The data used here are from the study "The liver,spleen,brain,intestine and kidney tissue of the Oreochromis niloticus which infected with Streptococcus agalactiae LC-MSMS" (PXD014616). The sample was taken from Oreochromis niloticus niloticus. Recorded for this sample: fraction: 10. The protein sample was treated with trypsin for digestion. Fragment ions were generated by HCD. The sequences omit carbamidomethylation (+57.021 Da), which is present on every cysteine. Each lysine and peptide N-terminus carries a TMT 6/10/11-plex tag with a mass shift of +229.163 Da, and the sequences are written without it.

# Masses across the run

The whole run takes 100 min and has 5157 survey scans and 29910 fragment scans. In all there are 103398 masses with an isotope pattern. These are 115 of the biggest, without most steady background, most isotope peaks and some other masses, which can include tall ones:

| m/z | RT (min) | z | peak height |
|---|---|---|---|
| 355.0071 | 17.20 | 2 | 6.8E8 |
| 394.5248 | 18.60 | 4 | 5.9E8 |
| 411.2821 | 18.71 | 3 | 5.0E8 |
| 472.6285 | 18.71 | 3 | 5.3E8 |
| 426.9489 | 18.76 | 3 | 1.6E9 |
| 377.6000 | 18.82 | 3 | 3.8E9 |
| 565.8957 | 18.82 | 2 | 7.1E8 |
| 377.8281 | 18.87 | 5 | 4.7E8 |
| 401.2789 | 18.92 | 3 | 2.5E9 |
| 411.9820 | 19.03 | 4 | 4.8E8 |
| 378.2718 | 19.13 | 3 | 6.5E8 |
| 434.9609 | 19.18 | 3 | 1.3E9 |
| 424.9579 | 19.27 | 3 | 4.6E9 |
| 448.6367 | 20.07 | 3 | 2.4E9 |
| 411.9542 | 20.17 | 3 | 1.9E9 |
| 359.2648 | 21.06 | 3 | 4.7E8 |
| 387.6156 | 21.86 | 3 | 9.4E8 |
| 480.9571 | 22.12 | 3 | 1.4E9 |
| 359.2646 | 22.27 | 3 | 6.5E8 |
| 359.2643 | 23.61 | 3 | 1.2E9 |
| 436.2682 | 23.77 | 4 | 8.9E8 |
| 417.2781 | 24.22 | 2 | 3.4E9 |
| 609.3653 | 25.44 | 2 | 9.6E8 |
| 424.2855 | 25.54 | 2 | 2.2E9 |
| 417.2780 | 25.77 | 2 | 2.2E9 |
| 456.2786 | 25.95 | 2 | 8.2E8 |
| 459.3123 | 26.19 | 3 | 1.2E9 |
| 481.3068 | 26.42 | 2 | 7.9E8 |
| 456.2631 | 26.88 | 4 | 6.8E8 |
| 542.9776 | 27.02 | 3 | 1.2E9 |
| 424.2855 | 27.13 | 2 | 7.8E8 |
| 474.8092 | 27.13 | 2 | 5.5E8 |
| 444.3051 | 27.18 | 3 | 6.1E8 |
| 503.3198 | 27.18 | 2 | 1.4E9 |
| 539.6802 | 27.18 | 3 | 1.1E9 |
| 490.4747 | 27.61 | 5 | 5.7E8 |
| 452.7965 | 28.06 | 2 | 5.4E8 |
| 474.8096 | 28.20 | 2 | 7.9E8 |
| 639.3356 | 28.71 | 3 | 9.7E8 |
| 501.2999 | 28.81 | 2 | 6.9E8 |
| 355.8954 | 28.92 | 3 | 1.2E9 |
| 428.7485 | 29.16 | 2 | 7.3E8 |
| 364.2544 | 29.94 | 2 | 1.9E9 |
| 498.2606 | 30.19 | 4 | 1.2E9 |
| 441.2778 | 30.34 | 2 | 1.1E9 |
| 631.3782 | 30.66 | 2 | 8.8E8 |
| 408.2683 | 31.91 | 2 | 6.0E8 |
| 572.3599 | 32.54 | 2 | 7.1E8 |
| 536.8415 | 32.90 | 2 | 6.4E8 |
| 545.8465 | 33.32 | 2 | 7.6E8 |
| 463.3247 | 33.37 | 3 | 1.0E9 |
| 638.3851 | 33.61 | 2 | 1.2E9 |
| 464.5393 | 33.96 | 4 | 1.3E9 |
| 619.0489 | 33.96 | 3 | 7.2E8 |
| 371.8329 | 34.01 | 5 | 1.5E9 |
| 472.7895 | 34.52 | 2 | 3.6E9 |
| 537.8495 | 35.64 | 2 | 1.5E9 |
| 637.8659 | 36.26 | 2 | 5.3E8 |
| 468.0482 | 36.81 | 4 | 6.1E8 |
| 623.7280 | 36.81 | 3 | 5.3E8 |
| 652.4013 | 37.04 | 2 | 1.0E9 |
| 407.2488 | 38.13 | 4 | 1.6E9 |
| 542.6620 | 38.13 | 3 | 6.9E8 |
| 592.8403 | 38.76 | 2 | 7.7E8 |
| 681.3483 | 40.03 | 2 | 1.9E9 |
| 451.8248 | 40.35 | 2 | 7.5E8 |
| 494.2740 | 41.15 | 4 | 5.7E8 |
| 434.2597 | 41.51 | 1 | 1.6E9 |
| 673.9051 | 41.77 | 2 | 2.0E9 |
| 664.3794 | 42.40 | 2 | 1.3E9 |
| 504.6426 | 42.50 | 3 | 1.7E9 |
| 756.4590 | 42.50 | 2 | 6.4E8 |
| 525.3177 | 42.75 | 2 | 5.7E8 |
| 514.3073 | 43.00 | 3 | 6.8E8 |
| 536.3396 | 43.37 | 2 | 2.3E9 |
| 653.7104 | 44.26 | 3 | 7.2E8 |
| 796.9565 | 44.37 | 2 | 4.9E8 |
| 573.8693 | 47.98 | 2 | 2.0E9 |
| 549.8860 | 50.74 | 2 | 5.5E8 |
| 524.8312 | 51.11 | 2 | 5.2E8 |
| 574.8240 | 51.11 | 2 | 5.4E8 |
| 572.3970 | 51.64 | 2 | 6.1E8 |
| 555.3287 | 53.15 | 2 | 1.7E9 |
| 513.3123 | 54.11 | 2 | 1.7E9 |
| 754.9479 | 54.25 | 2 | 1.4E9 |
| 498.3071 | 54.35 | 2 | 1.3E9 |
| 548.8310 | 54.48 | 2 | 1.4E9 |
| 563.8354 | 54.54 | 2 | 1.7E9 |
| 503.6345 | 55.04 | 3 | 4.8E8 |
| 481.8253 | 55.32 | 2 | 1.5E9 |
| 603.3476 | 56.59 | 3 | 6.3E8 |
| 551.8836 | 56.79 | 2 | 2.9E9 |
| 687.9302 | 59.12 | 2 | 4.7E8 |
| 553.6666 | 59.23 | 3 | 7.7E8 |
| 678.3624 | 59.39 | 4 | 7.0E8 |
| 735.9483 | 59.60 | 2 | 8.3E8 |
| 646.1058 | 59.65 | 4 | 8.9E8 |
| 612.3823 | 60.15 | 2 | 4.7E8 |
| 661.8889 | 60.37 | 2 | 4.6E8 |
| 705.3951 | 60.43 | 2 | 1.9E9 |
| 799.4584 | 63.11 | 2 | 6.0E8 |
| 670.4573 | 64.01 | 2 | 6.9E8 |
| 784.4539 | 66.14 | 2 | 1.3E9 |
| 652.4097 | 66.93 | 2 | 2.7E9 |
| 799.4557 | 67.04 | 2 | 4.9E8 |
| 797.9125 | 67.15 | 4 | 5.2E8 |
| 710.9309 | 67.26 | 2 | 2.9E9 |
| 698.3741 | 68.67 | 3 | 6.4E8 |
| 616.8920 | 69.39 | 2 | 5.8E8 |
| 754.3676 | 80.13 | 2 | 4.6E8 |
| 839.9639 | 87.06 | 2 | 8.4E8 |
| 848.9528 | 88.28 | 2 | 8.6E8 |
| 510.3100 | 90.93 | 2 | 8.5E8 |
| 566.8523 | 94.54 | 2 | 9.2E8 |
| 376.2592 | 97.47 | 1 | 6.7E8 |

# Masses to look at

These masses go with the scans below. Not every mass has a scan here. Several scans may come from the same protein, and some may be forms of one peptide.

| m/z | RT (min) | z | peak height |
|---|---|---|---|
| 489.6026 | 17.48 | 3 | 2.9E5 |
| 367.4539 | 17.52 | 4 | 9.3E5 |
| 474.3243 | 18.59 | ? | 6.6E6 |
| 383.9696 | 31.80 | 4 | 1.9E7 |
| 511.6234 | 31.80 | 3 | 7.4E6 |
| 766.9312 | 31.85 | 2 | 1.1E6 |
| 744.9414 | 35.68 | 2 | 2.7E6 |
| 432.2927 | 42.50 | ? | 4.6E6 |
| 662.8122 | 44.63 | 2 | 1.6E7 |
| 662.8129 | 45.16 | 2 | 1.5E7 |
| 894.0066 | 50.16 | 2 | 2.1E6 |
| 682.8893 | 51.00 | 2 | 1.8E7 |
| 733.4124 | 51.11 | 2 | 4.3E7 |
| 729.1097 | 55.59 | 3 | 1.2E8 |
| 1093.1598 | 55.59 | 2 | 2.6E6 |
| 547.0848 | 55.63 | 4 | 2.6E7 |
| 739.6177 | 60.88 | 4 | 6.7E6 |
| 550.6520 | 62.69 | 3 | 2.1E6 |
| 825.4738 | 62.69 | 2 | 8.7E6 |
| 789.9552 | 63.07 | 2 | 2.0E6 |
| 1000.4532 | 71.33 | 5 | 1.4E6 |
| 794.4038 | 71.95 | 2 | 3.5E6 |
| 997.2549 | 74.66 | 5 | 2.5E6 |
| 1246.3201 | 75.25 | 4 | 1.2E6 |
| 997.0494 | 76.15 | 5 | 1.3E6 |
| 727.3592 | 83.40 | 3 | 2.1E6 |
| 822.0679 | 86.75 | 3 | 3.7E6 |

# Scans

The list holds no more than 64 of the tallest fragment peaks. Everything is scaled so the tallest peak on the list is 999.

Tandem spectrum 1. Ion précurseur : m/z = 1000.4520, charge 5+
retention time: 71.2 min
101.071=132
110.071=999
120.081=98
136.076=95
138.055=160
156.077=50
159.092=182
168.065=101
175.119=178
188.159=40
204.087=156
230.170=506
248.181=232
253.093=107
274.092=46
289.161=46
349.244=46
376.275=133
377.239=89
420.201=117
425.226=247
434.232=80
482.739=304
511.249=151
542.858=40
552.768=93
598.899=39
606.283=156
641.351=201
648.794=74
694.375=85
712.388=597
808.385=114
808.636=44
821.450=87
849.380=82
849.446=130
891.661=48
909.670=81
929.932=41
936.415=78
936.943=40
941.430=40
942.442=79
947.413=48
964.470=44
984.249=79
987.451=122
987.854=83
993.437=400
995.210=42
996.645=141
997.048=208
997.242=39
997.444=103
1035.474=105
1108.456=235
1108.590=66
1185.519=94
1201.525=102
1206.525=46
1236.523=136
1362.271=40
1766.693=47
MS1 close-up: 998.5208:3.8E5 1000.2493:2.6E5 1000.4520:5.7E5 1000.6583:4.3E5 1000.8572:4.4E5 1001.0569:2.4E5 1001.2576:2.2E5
Peptide call: FYTAHN(+0.98)GM(+15.99)QFSTFDKDNDKYDGNCAQQDGSGWWMNR isolated at M+2
Estimated confidence: probable
Source protein: Fibrinogen gamma chain (FGG, I3JVB3)
Assigned peaks:
ion	m/z
immonium Q	101.071
immonium H	110.071
immonium F	120.081
immonium Y	136.076
immonium W	159.092
y1	175.119
whole tag	230.170
internal-HN(+0.98)	253.093
y2	289.161
a1	349.244
b1	377.239
y3	420.201
b5^2	425.226
b6^2	482.739
b7^2	511.249
y4	606.283
b3	641.351
b9^2	648.794
b4-H2O	694.375
b4	712.388
a5	821.450
y6	849.380
b5	849.446
y7	936.415
b14^2	947.413
b6	964.470
y8	993.437
p-NH3^5	996.645
y9	1108.456
y18^2	1201.525
y10	1236.523
y15	1766.693

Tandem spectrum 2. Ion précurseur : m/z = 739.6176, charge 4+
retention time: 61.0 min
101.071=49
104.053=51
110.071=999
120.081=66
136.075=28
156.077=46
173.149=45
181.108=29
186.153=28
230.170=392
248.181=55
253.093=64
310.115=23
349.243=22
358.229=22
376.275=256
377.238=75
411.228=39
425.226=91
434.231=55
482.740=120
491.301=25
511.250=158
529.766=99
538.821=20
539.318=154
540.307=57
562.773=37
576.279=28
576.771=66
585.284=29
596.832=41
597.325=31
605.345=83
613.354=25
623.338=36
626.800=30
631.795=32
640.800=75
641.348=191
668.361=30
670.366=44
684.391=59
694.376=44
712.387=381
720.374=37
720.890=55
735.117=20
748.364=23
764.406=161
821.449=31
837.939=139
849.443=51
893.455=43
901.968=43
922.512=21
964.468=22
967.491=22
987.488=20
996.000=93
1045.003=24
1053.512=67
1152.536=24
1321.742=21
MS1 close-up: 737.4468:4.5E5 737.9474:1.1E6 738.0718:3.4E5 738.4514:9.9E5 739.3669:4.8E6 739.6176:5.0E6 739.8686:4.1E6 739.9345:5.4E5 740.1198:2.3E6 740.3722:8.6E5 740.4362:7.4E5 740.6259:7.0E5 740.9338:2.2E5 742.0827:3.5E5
Peptide call: FYTAHN(+0.98)GMQFSTFDKDNDK isolated at M+1
Estimated confidence: probable
Source protein: Fibrinogen gamma chain (FGG, I3JVB3)
Assigned peaks:
ion	m/z
immonium Q	101.071
immonium M	104.053
immonium H	110.071
immonium F	120.081
immonium Y	136.075
whole tag	230.170
internal-HN(+0.98)	253.093
internal-HN(+0.98)G	310.115
a1	349.243
y1	376.275
b1	377.238
b5^2	425.226
b6^2	482.740
y2	491.301
b7^2	511.250
y5^2	539.318
b2	540.307
b8^2	576.771
y6^2	596.832
y3	605.345
a3	613.354
b3-H2O	623.338
b9-H2O^2	631.795
b9^2	640.800
b3	641.348
y7^2	670.366
a4	684.391
b4-H2O	694.376
b4	712.387
y4	720.374
y8^2	720.890
p-NH3^4	735.117
y15^3	748.364
y9^2	764.406
a5	821.449
y10^2	837.939
b5	849.443
y11-NH3^2	893.455
y11^2	901.968
b6	964.468
y12^2	967.491
y13-NH3^2	987.488
y13^2	996.000
y14-NH3^2	1045.003
y14^2	1053.512
b8	1152.536

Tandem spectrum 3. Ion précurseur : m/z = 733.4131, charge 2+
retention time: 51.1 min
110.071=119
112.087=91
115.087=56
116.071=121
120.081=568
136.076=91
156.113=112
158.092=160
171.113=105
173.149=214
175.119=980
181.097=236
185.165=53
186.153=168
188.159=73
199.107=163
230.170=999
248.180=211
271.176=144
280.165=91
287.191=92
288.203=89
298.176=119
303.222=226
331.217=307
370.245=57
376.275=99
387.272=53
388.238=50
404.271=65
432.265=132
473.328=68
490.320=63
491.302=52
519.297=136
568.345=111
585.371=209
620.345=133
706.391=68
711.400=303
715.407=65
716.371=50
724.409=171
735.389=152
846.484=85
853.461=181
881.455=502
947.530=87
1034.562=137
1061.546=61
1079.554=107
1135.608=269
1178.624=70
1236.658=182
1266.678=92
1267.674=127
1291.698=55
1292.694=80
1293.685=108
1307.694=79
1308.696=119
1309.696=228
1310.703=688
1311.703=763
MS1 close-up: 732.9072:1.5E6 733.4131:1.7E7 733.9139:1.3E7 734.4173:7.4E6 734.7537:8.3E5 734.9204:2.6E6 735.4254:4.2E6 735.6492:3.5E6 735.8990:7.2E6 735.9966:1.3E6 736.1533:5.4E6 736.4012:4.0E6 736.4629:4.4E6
Peptide call: TTSTNFPTVLR
Estimated confidence: confident
Source protein: Fibrinogen gamma chain (FGG, I3JVB3)
Assigned peaks:
ion	m/z
immonium R-NH3	112.087
immonium F	120.081
y1-NH3	158.092
internal-PT-CO	171.113
y1	175.119
internal-PT-H2O	181.097
internal-PT	199.107
whole tag	230.170
y2-NH3	271.176
internal-PTV-H2O	280.165
y2	288.203
internal-PTV	298.176
a1	303.222
b1	331.217
y3-NH3	370.245
y3	387.272
a2	404.271
b2	432.265
a3	491.302
b3	519.297
y5-NH3	568.345
y5	585.371
b4	620.345
y6-NH3	715.407
b5-H2O	716.371
p-H2O^2	724.409
y7	846.484
a6	853.461
b6	881.455
y8	947.530
y9	1034.562
b8-H2O	1061.546
b8	1079.554
y10	1135.608
b9	1178.624
b10	1291.698
b10 isotope	1292.694

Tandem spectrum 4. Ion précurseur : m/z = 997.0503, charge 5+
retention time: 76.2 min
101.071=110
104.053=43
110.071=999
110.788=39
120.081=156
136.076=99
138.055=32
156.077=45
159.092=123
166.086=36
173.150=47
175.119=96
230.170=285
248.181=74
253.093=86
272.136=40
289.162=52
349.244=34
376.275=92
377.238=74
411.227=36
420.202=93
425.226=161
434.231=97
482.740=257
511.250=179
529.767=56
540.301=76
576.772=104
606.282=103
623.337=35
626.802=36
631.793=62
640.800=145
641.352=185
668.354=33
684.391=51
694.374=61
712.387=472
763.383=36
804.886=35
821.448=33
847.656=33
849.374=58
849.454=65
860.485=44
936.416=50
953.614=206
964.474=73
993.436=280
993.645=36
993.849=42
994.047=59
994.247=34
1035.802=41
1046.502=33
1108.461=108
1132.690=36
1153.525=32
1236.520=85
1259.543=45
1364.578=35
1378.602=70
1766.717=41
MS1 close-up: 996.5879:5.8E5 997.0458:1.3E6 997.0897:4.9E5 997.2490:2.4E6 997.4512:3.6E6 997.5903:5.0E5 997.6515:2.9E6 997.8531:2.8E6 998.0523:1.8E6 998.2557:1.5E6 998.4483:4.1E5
Peptide call: FYTAHN(+0.98)GMQFSTFDKDNDKYDGNCAQQDGSGWWMNR isolated at M+1
Estimated confidence: probable
Source protein: Fibrinogen gamma chain (FGG, I3JVB3)
Assigned peaks:
ion	m/z
immonium Q	101.071
immonium M	104.053
immonium H	110.071
immonium F	120.081
immonium Y	136.076
immonium W	159.092
y1	175.119
whole tag	230.170
internal-HN(+0.98)	253.093
y2-NH3	272.136
y2	289.162
a1	349.244
b1	377.238
y3	420.202
b5^2	425.226
b6^2	482.740
b7^2	511.250
b2	540.301
b8^2	576.772
y4	606.282
b3-H2O	623.337
b9-H2O^2	631.793
b9^2	640.800
b3	641.352
a4	684.391
b4-H2O	694.374
b4	712.387
y6	849.374
y7	936.416
b6	964.474
y8	993.436
y9	1108.461
y10	1236.520
y11	1364.578
y15	1766.717

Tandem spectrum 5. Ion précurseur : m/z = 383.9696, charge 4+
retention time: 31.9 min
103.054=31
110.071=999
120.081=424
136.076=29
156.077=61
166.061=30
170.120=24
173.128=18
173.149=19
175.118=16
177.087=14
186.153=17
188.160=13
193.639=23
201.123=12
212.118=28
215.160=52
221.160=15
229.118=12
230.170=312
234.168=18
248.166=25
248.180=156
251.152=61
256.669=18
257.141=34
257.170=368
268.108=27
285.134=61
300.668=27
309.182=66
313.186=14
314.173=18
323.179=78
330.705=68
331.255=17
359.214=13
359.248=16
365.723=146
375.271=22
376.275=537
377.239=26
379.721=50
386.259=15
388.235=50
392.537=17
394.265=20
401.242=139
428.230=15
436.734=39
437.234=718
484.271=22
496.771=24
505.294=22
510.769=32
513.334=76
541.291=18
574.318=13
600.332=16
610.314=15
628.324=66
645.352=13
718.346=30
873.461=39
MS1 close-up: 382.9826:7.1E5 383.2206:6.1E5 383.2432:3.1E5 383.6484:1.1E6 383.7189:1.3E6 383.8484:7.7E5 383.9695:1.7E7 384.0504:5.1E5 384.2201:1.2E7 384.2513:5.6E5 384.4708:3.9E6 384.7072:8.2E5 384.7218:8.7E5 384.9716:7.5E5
Peptide call: RDGSLDFHK
Estimated confidence: confident
Source protein: Fibrinogen gamma chain (FGG, I3JVB3)
Assigned peaks:
ion	m/z
immonium H	110.071
immonium F	120.081
internal-SL-CO	173.128
b1^2	193.639
internal-SL	201.123
internal-LD	229.118
whole tag	230.170
b2^2	251.152
internal-FH-CO	257.141
y2^2	257.170
internal-FH	285.134
b4-H2O^2	314.173
b4^2	323.179
y3^2	330.705
y1-NH3	359.248
y1	376.275
b5^2	379.721
b6-H2O^2	428.230
b6^2	437.234
b2-NH3	484.271
b7^2	510.769
y2	513.334
b3-NH3	541.291
b4-NH3	628.324
b4	645.352
b6	873.461

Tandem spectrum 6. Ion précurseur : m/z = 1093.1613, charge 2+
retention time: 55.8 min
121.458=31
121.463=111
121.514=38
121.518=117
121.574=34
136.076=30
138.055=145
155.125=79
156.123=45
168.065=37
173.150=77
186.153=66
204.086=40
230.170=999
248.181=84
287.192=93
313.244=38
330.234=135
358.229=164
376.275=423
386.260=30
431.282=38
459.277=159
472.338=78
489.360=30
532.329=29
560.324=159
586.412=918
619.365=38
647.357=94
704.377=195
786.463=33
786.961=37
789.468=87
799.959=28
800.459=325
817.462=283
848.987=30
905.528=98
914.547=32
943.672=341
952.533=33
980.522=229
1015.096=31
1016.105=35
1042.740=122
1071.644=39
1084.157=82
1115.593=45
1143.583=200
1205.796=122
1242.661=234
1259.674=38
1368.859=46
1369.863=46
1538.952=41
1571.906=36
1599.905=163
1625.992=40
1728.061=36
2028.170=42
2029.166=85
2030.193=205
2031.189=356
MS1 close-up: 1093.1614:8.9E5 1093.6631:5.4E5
Peptide call: GATTSGLYYVKPLK
Estimated confidence: confident
Source protein: Fibrinogen gamma chain (FGG, I3JVB3)
Assigned peaks:
ion	m/z
immonium Y	136.076
whole tag	230.170
b1	287.192
a2	330.234
b2	358.229
y1	376.275
a3	431.282
b3	459.277
y2-NH3	472.338
y2	489.360
a4	532.329
b4	560.324
y3	586.412
a5	619.365
b5	647.357
b6	704.377
a7	789.468
b11^2	800.459
b7	817.462
b12^2	848.987
b13^2	905.528
y12^2	914.547
y4	943.672
a8	952.533
b8	980.522
y5	1042.740
p-H2O^2	1084.157
a9	1115.593
b9	1143.583
y6	1205.796
b10	1242.661
y7	1368.859
y7 isotope	1369.863
y9	1538.952
b11	1599.905
y10	1625.992

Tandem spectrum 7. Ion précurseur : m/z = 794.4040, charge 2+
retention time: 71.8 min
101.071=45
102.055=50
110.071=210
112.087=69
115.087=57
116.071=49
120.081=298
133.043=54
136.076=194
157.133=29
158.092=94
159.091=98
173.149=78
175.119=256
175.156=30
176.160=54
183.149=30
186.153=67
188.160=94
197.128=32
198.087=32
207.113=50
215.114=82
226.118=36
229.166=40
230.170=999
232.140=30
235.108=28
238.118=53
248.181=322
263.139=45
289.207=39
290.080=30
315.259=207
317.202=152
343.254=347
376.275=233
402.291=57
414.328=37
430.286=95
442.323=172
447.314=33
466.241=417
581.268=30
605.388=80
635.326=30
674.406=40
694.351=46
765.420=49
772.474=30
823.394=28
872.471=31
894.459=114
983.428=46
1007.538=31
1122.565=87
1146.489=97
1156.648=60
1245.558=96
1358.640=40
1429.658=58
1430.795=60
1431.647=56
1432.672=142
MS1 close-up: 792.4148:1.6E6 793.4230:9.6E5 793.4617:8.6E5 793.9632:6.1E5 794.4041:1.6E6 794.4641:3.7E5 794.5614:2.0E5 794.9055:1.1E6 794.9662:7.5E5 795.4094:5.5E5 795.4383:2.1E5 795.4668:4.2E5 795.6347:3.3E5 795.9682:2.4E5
Peptide call: LVYCEIDSFGR
Estimated confidence: confident
Source protein: Fibrinogen gamma chain (FGG, I3JVB3)
Assigned peaks:
ion	m/z
immonium E	102.055
immonium R-NH3	112.087
immonium F	120.081
immonium C(cam)	133.043
immonium Y	136.076
y1-NH3	158.092
y1	175.119
internal-SF-CO	207.113
y2-NH3	215.114
whole tag	230.170
y2	232.140
internal-SF	235.108
internal-VY	263.139
internal-CE	290.080
a1	315.259
b1	343.254
a2	414.328
b2	442.323
y4	466.241
y5	581.268
b3	605.388
y6	694.351
b4	765.420
y7	823.394
b5	894.459
y8	983.428
b6	1007.538
b7	1122.565
y9	1146.489
y10	1245.558

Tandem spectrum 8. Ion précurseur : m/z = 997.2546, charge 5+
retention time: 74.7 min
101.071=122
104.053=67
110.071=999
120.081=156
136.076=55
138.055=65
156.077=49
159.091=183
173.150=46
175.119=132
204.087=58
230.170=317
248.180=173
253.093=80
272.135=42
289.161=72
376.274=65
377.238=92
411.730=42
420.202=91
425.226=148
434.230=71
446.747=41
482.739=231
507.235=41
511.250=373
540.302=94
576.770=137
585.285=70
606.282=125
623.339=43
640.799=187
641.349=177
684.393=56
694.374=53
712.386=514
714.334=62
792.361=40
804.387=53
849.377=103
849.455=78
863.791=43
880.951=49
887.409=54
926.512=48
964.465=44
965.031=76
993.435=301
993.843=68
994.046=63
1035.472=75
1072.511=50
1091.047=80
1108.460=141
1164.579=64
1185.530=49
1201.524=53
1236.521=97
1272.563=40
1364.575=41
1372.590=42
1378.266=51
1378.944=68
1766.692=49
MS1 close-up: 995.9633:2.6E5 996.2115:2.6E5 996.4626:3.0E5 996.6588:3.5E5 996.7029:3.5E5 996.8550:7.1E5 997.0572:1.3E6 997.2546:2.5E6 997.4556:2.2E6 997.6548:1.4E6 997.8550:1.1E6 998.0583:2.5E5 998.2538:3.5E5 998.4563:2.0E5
Peptide call: FYTAHN(+0.98)GMQFSTFDKDNDKYDGNCAQQDGSGWWMNR isolated at M+2
Estimated confidence: probable
Source protein: Fibrinogen gamma chain (FGG, I3JVB3)
Assigned peaks:
ion	m/z
immonium Q	101.071
immonium M	104.053
immonium H	110.071
immonium F	120.081
immonium Y	136.076
immonium W	159.091
y1	175.119
whole tag	230.170
internal-HN(+0.98)	253.093
y2-NH3	272.135
y2	289.161
b1	377.238
y3	420.202
b5^2	425.226
b6^2	482.739
b7^2	511.250
b2	540.302
b8^2	576.770
y4	606.282
b3-H2O	623.339
b9^2	640.799
b3	641.349
a4	684.393
b4-H2O	694.374
b4	712.386
b10^2	714.334
y5	792.361
y6	849.377
b6	964.465
y8	993.435
y9	1108.460
y18^2	1201.524
y10	1236.521
y11	1364.575

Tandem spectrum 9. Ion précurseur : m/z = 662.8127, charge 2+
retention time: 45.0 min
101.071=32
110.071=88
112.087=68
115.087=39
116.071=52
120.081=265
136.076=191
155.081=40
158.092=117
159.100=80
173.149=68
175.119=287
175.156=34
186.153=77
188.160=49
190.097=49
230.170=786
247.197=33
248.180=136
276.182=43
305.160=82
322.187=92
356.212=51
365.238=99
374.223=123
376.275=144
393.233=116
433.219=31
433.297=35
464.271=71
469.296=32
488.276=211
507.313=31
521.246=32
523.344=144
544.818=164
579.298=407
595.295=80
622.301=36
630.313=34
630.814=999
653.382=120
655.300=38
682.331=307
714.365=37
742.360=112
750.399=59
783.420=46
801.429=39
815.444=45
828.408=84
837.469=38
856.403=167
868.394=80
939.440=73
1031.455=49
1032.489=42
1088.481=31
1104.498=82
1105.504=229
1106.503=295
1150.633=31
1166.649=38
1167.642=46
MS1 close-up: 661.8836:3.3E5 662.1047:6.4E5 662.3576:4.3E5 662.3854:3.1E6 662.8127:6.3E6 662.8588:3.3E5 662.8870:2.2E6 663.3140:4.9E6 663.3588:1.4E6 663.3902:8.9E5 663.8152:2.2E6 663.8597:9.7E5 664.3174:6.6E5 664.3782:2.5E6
Peptide call: YADYNM(+15.99)FR
Estimated confidence: confident
Source protein: Fibrinogen gamma chain (FGG, I3JVB3)
Assigned peaks:
ion	m/z
immonium R-NH3	112.087
immonium F	120.081
immonium Y	136.076
y1-NH3	158.092
y1	175.119
whole tag	230.170
y2-NH3	305.160
y2	322.187
a1	365.238
b1	393.233
b2	464.271
b3	579.298
p-CH4SO^2	630.814
y5-CH4SO	682.331
a4	714.365
b4	742.360
a5	828.408
b5	856.403
y7-CH4SO	868.394
b6-CH4SO	939.440

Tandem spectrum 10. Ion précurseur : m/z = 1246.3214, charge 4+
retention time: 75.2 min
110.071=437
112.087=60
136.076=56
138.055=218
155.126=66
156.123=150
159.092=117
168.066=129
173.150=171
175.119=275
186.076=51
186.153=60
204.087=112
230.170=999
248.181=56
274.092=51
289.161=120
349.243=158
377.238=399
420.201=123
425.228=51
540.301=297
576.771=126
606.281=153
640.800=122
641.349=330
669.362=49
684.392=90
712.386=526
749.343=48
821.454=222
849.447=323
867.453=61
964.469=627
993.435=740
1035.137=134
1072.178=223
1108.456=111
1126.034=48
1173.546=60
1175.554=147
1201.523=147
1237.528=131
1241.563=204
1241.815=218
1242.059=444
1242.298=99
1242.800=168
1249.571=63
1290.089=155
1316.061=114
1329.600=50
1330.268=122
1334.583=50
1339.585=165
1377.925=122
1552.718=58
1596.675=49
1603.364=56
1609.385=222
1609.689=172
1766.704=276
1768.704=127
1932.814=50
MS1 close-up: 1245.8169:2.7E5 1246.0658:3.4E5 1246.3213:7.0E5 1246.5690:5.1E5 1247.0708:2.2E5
Peptide call: FYTAHN(+0.98)GMQFSTFDKDNDKYDGNCAQQDGSGWWMNR isolated at M+2
Estimated confidence: probable
Source protein: Fibrinogen gamma chain (FGG, I3JVB3)
Assigned peaks:
ion	m/z
immonium H	110.071
immonium R-NH3	112.087
immonium Y	136.076
immonium W	159.092
y1	175.119
whole tag	230.170
y2	289.161
a1	349.243
b1	377.238
y3	420.201
b5^2	425.228
b2	540.301
b8^2	576.771
y4	606.281
b9^2	640.800
b3	641.349
a4	684.392
b4	712.386
b11-NH3^2	749.343
a5	821.454
b5	849.447
b6	964.469
y8	993.435
y22^3	1035.137
b21^3	1072.178
y9	1108.456
b16^2	1175.554
y18^2	1201.523
p-NH3^4	1241.563
p-NH3^4 isotope	1241.815
p-NH3^4 2nd isotope	1242.059
b18^2	1290.089
y20^2	1316.061
y30^3	1339.585
y31^3	1377.925
y15	1766.704

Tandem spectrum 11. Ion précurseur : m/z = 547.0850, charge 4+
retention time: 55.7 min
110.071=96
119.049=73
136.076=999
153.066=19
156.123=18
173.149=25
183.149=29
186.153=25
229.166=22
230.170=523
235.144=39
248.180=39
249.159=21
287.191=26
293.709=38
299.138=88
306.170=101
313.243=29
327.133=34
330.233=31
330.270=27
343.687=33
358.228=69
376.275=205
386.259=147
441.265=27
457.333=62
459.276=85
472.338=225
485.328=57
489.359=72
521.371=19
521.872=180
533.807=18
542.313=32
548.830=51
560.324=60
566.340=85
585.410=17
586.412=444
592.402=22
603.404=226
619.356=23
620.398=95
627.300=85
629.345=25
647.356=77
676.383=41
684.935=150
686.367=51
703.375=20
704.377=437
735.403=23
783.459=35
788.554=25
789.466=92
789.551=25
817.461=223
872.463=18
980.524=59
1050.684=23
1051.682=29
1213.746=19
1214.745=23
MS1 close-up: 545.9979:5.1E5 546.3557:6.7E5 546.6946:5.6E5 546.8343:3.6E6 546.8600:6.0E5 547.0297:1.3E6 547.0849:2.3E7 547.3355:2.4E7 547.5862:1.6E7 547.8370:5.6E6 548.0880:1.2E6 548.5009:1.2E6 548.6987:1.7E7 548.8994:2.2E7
The same neutral mass as scan 6, at another charge and at about the same time. Shared peaks include that scan's b4, b5, b6, b7, b8, y1, y2 and y3.
Peptide call: GATTSGLYYVKPLK
Estimated confidence: confident
Source protein: Fibrinogen gamma chain (FGG, I3JVB3)
Assigned peaks:
ion	m/z
immonium Y	136.076
whole tag	230.170
b1	287.191
y3^2	293.709
internal-YY-CO	299.138
internal-YY	327.133
a2	330.233
b2	358.228
y1	376.275
b3-H2O	441.265
internal-VK	457.333
b3	459.276
y4^2	472.338
y2	489.359
y5^2	521.872
b4-H2O	542.313
b4	560.324
y3	586.412
y6^2	603.404
a5	619.356
internal-YVK	620.398
b5-H2O	629.345
b5	647.356
a6	676.383
y7^2	684.935
b6-H2O	686.367
b6	704.377
internal-YYVK	783.459
a7	789.466
b7	817.461
b8	980.524

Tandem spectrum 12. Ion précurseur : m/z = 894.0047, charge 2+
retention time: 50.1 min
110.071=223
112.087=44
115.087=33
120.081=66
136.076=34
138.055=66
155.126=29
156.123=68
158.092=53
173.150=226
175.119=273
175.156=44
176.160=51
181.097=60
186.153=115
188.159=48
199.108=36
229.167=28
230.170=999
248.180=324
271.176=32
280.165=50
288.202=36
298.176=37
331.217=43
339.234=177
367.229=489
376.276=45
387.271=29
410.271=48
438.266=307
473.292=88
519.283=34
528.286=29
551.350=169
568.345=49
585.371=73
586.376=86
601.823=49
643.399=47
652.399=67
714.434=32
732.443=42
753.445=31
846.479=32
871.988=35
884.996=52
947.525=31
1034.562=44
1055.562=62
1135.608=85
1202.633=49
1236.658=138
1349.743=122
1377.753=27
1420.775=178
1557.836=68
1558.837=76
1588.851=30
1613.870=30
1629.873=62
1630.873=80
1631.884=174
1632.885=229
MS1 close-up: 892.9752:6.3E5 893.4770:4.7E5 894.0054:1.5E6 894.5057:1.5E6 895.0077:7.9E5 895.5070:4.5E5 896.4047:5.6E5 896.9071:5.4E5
Relative to scan 3, this peptide measures about 321.18 Da heavier. Recurring here: that scan's y1, y2, y3, y5, y7, y8, y9 and y10. Shifted by that mass: that scan's b1 to 652.399 (b4 here), b2 to 753.445 (b5 here), b6 to 1202.633 (b9 here).
Peptide call: HALTTSTNFPTVLR
Estimated confidence: confident
Source protein: Fibrinogen gamma chain (FGG, I3JVB3)
Assigned peaks:
ion	m/z
immonium H	110.071
immonium R-NH3	112.087
immonium F	120.081
y1-NH3	158.092
y1	175.119
internal-PT-H2O	181.097
internal-PT	199.108
whole tag	230.170
y2-NH3	271.176
internal-PTV-H2O	280.165
y2	288.202
internal-PTV	298.176
a1	339.234
b1	367.229
y3	387.271
a2	410.271
b2	438.266
b8-H2O^2	519.283
b8^2	528.286
b3	551.350
y5-NH3	568.345
y5	585.371
b9^2	601.823
b4	652.399
y6-H2O	714.434
y6	732.443
b5	753.445
y7	846.479
p-H2O^2	884.996
y8	947.525
y9	1034.562
b8	1055.562
y10	1135.608
b9	1202.633
y11	1236.658
y12	1349.743
y13	1420.775

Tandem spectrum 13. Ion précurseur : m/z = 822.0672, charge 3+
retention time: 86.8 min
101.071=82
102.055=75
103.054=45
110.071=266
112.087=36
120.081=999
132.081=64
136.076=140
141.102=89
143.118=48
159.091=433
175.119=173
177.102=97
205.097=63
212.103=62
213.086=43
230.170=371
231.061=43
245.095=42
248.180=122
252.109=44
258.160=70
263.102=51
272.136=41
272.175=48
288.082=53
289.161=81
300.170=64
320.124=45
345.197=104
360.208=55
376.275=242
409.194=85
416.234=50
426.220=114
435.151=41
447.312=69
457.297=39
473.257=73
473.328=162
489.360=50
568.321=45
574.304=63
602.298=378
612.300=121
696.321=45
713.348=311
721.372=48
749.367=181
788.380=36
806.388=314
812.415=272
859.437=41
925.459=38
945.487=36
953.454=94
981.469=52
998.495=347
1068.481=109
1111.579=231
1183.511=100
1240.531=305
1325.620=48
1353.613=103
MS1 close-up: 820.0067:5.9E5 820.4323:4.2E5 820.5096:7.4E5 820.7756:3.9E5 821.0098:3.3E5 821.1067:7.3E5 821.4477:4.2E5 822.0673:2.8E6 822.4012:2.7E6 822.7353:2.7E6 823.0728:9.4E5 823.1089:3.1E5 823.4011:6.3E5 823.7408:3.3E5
Peptide call: DAGEFGFDN(+0.98)GIIWVTWHNR
Estimated confidence: confident
Source protein: Fibrinogen gamma chain (FGG, I3JVB3)
Assigned peaks:
ion	m/z
immonium E	102.055
immonium H	110.071
immonium R-NH3	112.087
immonium F	120.081
immonium W	159.091
y1	175.119
internal-FG-CO	177.102
internal-FG	205.097
whole tag	230.170
internal-DN(+0.98)	231.061
internal-HN	252.109
internal-FD	263.102
y2-NH3	272.136
internal-IW-CO	272.175
internal-DN(+0.98)G	288.082
y2	289.161
internal-IW	300.170
internal-GFD	320.124
b1	345.197
y3-NH3	409.194
b2	416.234
y3	426.220
internal-GFDN(+0.98)	435.151
b3	473.257
a4	574.304
b4	602.298
y4	612.300
y5-NH3	696.321
y5	713.348
a5	721.372
b5	749.367
b6-H2O	788.380
b6	806.388
y6	812.415
a7	925.459
b7	953.454
y7-NH3	981.469
y7	998.495
b8	1068.481
y8	1111.579
b9	1183.511
b10	1240.531
a11	1325.620
b11	1353.613

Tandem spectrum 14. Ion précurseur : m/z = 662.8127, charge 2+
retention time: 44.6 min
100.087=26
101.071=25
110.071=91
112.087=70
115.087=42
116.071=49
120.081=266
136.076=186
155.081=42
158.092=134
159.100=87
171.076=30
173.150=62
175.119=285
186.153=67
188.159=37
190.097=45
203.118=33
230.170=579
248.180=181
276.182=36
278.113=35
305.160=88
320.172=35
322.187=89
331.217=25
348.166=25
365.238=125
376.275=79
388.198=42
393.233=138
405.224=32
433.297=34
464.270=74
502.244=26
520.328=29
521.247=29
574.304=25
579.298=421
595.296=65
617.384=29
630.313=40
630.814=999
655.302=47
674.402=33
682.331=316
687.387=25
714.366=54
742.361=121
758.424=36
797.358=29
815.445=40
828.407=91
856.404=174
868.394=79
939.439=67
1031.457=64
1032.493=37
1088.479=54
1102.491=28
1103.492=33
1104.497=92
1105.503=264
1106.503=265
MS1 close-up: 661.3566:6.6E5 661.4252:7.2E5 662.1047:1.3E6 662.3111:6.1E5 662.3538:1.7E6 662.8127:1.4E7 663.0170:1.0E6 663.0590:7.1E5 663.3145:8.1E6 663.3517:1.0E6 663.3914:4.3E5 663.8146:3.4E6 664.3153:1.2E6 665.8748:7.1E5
Same precursor as scan 9 and at about the same time. Shared peaks include that scan's b1, b2, b3, b4, b5, y1 and y2.
Peptide call: YADYNM(+15.99)FR
Estimated confidence: confident
Source protein: Fibrinogen gamma chain (FGG, I3JVB3)
Assigned peaks:
ion	m/z
immonium R-NH3	112.087
immonium F	120.081
immonium Y	136.076
y1-NH3	158.092
y1	175.119
whole tag	230.170
y2-NH3	305.160
y2	322.187
a1	365.238
b1	393.233
y3-CH4SO	405.224
b2	464.270
b3	579.298
p-CH4SO^2	630.814
y5-CH4SO	682.331
a4	714.366
b4	742.361
y6-CH4SO	797.358
a5	828.407
b5	856.404
y7-CH4SO	868.394
b6-CH4SO	939.439

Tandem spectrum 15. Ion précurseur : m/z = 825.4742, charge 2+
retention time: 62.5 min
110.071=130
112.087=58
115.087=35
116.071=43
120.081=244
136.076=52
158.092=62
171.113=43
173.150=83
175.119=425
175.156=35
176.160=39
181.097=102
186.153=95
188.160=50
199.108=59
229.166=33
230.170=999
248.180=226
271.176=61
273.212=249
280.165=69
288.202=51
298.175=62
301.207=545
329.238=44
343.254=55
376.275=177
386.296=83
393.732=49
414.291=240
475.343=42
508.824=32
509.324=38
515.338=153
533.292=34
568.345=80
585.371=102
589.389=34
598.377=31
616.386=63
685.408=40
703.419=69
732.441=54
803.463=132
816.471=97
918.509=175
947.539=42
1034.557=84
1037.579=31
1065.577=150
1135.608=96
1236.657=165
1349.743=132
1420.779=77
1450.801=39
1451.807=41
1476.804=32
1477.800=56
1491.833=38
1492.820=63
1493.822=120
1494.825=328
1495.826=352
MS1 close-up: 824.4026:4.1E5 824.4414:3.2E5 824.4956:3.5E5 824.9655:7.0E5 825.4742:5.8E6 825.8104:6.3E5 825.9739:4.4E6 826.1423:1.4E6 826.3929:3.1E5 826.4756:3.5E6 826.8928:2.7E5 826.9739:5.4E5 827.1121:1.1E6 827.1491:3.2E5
Compared with scan 12, this peptide measures about 137.06 Da lighter. The peaks in common include scan 12's y2, y5, y6, y8, y9, y10, y11 and y12. Shifted by that mass: that scan's b2 to 301.207 (b1 here), b3 to 414.291 (b2 here), b4 to 515.338 (b3 here), b5 to 616.386 (b4 here), b8 to 918.509 (b7 here).
Peptide call: ALTTSTNFPTVLR
Estimated confidence: confident
Source protein: Fibrinogen gamma chain (FGG, I3JVB3)
Assigned peaks:
ion	m/z
immonium R-NH3	112.087
immonium F	120.081
y1-NH3	158.092
internal-PT-CO	171.113
y1	175.119
internal-PT-H2O	181.097
internal-PT	199.108
whole tag	230.170
y2-NH3	271.176
a1	273.212
internal-PTV-H2O	280.165
y2	288.202
internal-PTV	298.175
b1	301.207
a2	386.296
b2	414.291
b3	515.338
y5-NH3	568.345
y5	585.371
b4-H2O	598.377
b4	616.386
b5-H2O	685.408
b5	703.419
y6	732.441
p-H2O^2	816.471
b7	918.509
y8	947.539
y9	1034.557
a8	1037.579
b8	1065.577
y10	1135.608
y11	1236.657
y12	1349.743

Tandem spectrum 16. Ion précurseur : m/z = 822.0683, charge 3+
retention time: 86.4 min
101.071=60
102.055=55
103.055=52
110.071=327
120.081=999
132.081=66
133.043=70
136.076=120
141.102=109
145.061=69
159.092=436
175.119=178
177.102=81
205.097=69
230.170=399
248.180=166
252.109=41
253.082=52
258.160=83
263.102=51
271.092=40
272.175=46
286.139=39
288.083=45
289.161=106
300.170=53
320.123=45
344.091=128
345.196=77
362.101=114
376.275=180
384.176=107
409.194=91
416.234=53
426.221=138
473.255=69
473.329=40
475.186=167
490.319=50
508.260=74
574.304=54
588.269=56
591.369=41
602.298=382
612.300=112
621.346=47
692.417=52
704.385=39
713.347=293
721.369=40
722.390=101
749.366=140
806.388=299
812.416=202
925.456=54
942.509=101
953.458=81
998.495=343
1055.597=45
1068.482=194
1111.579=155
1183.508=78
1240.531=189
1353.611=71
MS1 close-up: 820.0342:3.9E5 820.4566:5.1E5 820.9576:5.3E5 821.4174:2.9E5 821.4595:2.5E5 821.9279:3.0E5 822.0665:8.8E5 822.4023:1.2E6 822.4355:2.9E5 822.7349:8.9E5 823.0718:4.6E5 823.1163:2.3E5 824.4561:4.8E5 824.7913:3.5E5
Same precursor as scan 13 and at about the same time. Recurring here: scan 13's y1, y2, y3, y4, y5, y6, y7 and y8.
Peptide call: DAGEFGFDN(+0.98)GIIWVTWHNR
Estimated confidence: confident
Source protein: Fibrinogen gamma chain (FGG, I3JVB3)
Assigned peaks:
ion	m/z
immonium E	102.055
immonium H	110.071
immonium F	120.081
immonium W	159.092
y1	175.119
internal-FG-CO	177.102
internal-FG	205.097
whole tag	230.170
internal-HN	252.109
internal-FD	263.102
internal-IW-CO	272.175
internal-N(+0.98)GI	286.139
internal-DN(+0.98)G	288.083
y2	289.161
internal-IW	300.170
internal-GFD	320.123
b1	345.196
y3-NH3	409.194
b2	416.234
y3	426.221
b3	473.255
a4	574.304
b4	602.298
y4	612.300
y5	713.347
a5	721.369
b5	749.366
b6	806.388
y6	812.416
a7	925.456
b7	953.458
y7	998.495
b8	1068.482
y8	1111.579
b9	1183.508
b10	1240.531
b11	1353.611

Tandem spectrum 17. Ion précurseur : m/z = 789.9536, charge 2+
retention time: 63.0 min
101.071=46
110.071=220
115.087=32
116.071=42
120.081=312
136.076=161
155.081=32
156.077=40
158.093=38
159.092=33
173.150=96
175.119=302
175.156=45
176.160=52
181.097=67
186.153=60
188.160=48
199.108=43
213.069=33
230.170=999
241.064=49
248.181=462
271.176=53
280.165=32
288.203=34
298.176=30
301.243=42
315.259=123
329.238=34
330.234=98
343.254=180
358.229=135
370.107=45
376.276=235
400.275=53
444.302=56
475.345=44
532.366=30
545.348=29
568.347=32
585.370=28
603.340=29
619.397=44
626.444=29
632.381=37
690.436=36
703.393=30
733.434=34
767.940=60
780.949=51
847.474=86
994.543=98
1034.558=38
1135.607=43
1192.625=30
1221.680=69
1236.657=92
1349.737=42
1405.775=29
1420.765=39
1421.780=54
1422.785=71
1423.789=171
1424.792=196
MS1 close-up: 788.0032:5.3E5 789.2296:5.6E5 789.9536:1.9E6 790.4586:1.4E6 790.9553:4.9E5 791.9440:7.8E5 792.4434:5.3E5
Compared with scan 15, this peptide measures about 71.04 Da lighter. The peaks in common include scan 15's y1, y2, y5, y9, y10 and y11. Moved by the same mass: scan 15's b2 to 343.254 (b1 here), b3 to 444.302 (b2 here), b4 to 545.348 (b3 here), b5 to 632.381 (b4 here), b7 to 847.474 (b6 here).
Peptide call: LTTSTNFPTVLR
Estimated confidence: confident
Source protein: Fibrinogen gamma chain (FGG, I3JVB3)
Assigned peaks:
ion	m/z
immonium F	120.081
y1-NH3	158.093
y1	175.119
whole tag	230.170
y2-NH3	271.176
internal-PTV-H2O	280.165
y2	288.203
internal-PTV	298.176
a1	315.259
b1	343.254
b2	444.302
b3	545.348
y5-NH3	568.347
y5	585.370
b4	632.381
b5	733.434
p-H2O^2	780.949
b6	847.474
b7	994.543
y9	1034.558
y10	1135.607
b9	1192.625
y11	1236.657

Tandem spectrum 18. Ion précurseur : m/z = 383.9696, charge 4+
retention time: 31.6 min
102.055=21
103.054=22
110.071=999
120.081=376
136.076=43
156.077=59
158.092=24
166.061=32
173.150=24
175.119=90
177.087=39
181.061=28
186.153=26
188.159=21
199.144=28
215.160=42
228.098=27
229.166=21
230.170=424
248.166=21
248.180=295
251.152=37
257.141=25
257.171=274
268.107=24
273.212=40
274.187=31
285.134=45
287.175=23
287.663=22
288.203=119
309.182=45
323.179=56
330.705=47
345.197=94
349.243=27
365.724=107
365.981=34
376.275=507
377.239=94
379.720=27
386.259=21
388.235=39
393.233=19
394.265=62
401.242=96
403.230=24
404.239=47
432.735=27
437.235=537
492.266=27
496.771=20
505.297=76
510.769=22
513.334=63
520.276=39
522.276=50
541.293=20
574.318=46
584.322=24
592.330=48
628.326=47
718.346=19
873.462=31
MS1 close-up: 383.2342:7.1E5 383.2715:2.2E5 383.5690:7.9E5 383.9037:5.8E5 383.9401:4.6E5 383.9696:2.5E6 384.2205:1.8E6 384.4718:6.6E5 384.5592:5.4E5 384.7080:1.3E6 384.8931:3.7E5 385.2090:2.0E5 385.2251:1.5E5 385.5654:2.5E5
Same precursor as scan 5 and at about the same time. Recurring here: that scan's b5^2, b6, b6^2, b7^2, y1, y2, y2^2 and y3^2.
Peptide call: RDGSLDFHK
Estimated confidence: confident
Source protein: Fibrinogen gamma chain (FGG, I3JVB3)
Assigned peaks:
ion	m/z
immonium H	110.071
immonium F	120.081
whole tag	230.170
b2^2	251.152
internal-FH-CO	257.141
y2^2	257.171
internal-FH	285.134
b4^2	323.179
y3^2	330.705
y1	376.275
b5^2	379.720
b6^2	437.235
b7^2	510.769
y2	513.334
b3-NH3	541.293
b4-NH3	628.326
b6	873.462

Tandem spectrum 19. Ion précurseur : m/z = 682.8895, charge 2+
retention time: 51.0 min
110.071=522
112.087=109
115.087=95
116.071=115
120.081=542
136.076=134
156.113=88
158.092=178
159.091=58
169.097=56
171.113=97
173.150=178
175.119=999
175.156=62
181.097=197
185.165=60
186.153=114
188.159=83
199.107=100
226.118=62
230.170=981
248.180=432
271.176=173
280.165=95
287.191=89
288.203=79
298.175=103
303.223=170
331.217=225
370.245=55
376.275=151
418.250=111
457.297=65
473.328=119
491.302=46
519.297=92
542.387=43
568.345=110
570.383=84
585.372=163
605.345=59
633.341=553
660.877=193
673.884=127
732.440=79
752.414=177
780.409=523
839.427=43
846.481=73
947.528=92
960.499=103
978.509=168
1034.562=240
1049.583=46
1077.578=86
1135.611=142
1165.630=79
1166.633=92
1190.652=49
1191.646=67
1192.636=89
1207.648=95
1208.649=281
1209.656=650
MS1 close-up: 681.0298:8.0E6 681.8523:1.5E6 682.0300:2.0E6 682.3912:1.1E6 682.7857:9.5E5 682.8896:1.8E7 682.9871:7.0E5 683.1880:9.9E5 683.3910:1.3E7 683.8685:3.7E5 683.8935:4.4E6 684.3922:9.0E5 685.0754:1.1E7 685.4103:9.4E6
Against scan 3, the neutral mass is about 101.05 Da lighter. Recurring here: that scan's b1, y1, y2, y5, y7, y8 and y9. Moved by the same mass: scan 3's b3 to 418.250 (b2 here), b4 to 519.297 (b3 here), b6 to 780.409 (b5 here), b8 to 978.509 (b7 here), b9 to 1077.578 (b8 here).
Peptide call: TSTNFPTVLR
Estimated confidence: confident
Source protein: Fibrinogen gamma chain (FGG, I3JVB3)
Assigned peaks:
ion	m/z
immonium R-NH3	112.087
immonium F	120.081
y1-NH3	158.092
internal-PT-CO	171.113
y1	175.119
internal-PT-H2O	181.097
internal-PT	199.107
whole tag	230.170
y2-NH3	271.176
internal-PTV-H2O	280.165
y2	288.203
internal-PTV	298.175
a1	303.223
b1	331.217
y3-NH3	370.245
b2	418.250
a3	491.302
b3	519.297
y5-NH3	568.345
y5	585.372
a4	605.345
b4	633.341
p-H2O^2	673.884
y6	732.440
a5	752.414
b5	780.409
y7	846.481
y8	947.528
b7-H2O	960.499
b7	978.509
y9	1034.562
a8	1049.583
b8	1077.578
b9	1190.652
b9 isotope	1191.646

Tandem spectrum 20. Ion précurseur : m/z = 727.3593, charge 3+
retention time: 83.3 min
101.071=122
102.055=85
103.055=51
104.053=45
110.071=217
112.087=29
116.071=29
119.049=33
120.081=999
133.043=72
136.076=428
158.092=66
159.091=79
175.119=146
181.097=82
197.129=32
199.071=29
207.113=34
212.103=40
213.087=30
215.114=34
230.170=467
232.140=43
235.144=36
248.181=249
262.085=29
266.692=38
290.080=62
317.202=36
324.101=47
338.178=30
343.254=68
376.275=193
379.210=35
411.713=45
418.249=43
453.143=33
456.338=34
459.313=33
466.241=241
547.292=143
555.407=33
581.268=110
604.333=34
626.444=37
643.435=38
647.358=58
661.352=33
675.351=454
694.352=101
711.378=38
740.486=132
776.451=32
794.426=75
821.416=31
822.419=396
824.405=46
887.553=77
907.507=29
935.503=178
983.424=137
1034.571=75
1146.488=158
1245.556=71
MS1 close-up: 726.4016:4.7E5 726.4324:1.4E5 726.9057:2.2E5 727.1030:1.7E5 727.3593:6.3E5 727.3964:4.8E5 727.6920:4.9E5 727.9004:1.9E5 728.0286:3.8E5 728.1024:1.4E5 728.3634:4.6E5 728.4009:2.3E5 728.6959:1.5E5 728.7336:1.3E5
Against scan 7, the neutral mass is about 592.26 Da heavier. Recurring here: that scan's y1, y2, y4, y5, y6, y8, y9 and y10. Moved by the same mass: that scan's b1 to 935.503 (b6 here), b2 to 1034.571 (b7 here).
Peptide call: STEQFLVYCEIDSFGR
Estimated confidence: confident
Source protein: Fibrinogen gamma chain (FGG, I3JVB3)
Assigned peaks:
ion	m/z
immonium Q	101.071
immonium E	102.055
immonium R-NH3	112.087
immonium F	120.081
immonium C(cam)	133.043
immonium Y	136.076
y1-NH3	158.092
y1	175.119
y2-NH3	215.114
whole tag	230.170
y2	232.140
internal-CE-CO	262.085
internal-CE	290.080
b1	317.202
internal-YC	324.101
y3	379.210
b2	418.249
internal-YCE	453.143
y4	466.241
b3	547.292
y5	581.268
a4	647.358
b4	675.351
y6	694.352
a5	794.426
b5	822.419
a6	907.507
b6	935.503
y8	983.424
b7	1034.571
y9	1146.488
y10	1245.556

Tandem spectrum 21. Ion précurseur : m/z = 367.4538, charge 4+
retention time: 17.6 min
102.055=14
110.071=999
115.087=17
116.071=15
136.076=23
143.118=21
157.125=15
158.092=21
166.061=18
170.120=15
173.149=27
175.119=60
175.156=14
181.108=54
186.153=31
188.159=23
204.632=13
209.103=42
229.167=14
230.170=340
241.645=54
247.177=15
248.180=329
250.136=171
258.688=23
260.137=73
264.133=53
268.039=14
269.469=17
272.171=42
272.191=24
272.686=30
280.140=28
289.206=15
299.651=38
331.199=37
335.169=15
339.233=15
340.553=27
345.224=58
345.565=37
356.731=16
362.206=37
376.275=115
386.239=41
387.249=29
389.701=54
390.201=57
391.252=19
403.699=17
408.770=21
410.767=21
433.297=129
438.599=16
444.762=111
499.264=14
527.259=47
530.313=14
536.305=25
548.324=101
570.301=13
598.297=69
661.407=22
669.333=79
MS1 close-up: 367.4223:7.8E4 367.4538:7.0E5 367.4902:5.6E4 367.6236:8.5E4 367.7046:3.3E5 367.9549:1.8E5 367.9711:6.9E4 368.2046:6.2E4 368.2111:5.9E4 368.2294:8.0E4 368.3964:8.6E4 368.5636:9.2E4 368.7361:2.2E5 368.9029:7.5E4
Peptide call: CHAAHLN(+0.98)GK
Estimated confidence: confident
Source protein: Fibrinogen gamma chain (FGG, I3JVB3)
Assigned peaks:
ion	m/z
immonium H	110.071
internal-HA-CO	181.108
internal-HA	209.103
whole tag	230.170
b2^2	264.133
b5^3	269.469
internal-HAA	280.140
b3^2	299.651
b4^2	335.169
a1	362.206
y1	376.275
b1	390.201
b5^2	403.699
y2	433.297
a2	499.264
b2	527.259
y3-H2O	530.313
y3	548.324
a3	570.301
b3	598.297
y4	661.407
b4	669.333

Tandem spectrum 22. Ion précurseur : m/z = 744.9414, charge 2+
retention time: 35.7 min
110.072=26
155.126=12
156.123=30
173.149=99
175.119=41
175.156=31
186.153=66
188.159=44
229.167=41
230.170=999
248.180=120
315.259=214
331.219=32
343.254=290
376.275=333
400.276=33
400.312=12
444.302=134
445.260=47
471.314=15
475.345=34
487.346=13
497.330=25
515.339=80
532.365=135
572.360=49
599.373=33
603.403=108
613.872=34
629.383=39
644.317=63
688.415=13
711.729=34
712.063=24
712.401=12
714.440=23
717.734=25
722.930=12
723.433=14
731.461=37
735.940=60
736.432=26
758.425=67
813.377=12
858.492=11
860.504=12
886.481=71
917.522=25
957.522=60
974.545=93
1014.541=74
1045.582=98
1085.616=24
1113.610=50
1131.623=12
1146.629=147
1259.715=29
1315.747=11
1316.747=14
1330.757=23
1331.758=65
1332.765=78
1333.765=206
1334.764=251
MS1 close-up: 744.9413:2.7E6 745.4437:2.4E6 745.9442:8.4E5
Peptide call: ITAGGQ(+0.98)QAGVK
Estimated confidence: confident
Source protein: Fibrinogen gamma chain (FGG, I3JVB3)
Assigned peaks:
ion	m/z
whole tag	230.170
a1	315.259
b1	343.254
y1	376.275
b2	444.302
y2	475.345
a3	487.346
b3-H2O	497.330
b3	515.339
y3	532.365
b4	572.360
y4	603.403
b5	629.383
y5-NH3	714.440
y5	731.461
p-H2O^2	735.940
p-NH3^2	736.432
b6	758.425
a7	858.492
y6	860.504
b7	886.481
y7	917.522
b8	957.522
y8	974.545
b9	1014.541
y9	1045.582
a10	1085.616
b10	1113.610
y10	1146.629

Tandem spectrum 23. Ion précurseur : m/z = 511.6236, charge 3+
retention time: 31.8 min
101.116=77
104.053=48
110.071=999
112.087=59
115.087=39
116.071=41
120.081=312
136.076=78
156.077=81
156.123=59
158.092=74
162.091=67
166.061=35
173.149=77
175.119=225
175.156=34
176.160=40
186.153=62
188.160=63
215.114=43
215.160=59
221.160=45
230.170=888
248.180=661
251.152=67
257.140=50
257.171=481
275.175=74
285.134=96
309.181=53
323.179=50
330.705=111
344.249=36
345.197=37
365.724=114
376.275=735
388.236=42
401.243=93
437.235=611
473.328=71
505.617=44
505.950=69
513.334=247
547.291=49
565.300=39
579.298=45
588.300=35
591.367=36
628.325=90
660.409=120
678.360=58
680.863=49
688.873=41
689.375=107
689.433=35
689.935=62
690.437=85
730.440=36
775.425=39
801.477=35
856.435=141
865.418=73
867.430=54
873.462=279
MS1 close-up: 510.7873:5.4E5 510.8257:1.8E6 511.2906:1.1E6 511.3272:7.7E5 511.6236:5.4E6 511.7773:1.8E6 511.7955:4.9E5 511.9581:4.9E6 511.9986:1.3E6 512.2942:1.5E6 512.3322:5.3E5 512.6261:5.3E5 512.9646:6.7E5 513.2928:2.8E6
The same neutral mass as scan 5, in a different charge state and at about the same time. Recurring here: that scan's b2^2, b4^2, b6, b6^2, y1, y2, y2^2 and y3^2.
Peptide call: RDGSLDFHK
Estimated confidence: confident
Source protein: Fibrinogen gamma chain (FGG, I3JVB3)
Assigned peaks:
ion	m/z
immonium H	110.071
immonium R-NH3	112.087
immonium F	120.081
whole tag	230.170
b2^2	251.152
internal-FH-CO	257.140
y2^2	257.171
internal-FH	285.134
b4^2	323.179
y3^2	330.705
y1	376.275
b6^2	437.235
p-H2O^3	505.617
p-NH3^3	505.950
y2	513.334
y8-H2O^2	565.300
b8^2	579.298
b4-NH3	628.325
y4	775.425
b6-NH3	856.435
b6	873.462

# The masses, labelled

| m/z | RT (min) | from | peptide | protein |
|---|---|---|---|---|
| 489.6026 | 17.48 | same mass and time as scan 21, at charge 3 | CHAAHLN(+0.98)GK | FGG |
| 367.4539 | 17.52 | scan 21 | CHAAHLN(+0.98)GK | FGG |
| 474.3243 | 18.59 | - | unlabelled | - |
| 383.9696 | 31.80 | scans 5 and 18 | RDGSLDFHK | FGG |
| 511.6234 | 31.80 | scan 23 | RDGSLDFHK | FGG |
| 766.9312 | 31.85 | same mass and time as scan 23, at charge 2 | RDGSLDFHK | FGG |
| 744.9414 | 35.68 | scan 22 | ITAGGQ(+0.98)QAGVK | FGG |
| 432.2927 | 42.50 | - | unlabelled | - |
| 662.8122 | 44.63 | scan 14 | YADYNM(+15.99)FR | FGG |
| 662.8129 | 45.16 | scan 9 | YADYNM(+15.99)FR | FGG |
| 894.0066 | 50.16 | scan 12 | HALTTSTNFPTVLR | FGG |
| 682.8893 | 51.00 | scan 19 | TSTNFPTVLR | FGG |
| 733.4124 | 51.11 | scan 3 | TTSTNFPTVLR | FGG |
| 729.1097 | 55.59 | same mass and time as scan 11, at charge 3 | GATTSGLYYVKPLK | FGG |
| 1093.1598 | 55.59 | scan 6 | GATTSGLYYVKPLK | FGG |
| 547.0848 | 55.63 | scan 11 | GATTSGLYYVKPLK | FGG |
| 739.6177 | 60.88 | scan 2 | FYTAHN(+0.98)GMQFSTFDKDNDK isolated at M+1 | FGG |
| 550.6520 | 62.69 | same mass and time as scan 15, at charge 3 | ALTTSTNFPTVLR | FGG |
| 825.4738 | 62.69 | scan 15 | ALTTSTNFPTVLR | FGG |
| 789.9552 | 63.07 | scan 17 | LTTSTNFPTVLR | FGG |
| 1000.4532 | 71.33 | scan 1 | FYTAHN(+0.98)GM(+15.99)QFSTFDKDNDKYDGNCAQQDGSGWWMNR isolated at M+2 | FGG |
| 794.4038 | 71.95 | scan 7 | LVYCEIDSFGR | FGG |
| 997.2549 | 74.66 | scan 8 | FYTAHN(+0.98)GMQFSTFDKDNDKYDGNCAQQDGSGWWMNR isolated at M+2 | FGG |
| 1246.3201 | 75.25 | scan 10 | FYTAHN(+0.98)GMQFSTFDKDNDKYDGNCAQQDGSGWWMNR isolated at M+2 | FGG |
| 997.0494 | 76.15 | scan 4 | FYTAHN(+0.98)GMQFSTFDKDNDKYDGNCAQQDGSGWWMNR isolated at M+1 | FGG |
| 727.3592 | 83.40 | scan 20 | STEQFLVYCEIDSFGR | FGG |
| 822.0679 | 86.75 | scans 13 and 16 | DAGEFGFDN(+0.98)GIIWVTWHNR | FGG |

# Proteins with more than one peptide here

- Scans 1, 2, 3, 4, 5, 6, 7, 8, 9, 10, 11, 12, 13, 14, 15, 16, 17, 18, 19, 20, 21, 22 and 23: 15 peptides of Fibrinogen gamma chain (FGG, I3JVB3). These scans cover residues 180-209, 218-226, 254-267, 279-286, 323-367, 378-396 and 413-423 of its 431 residues.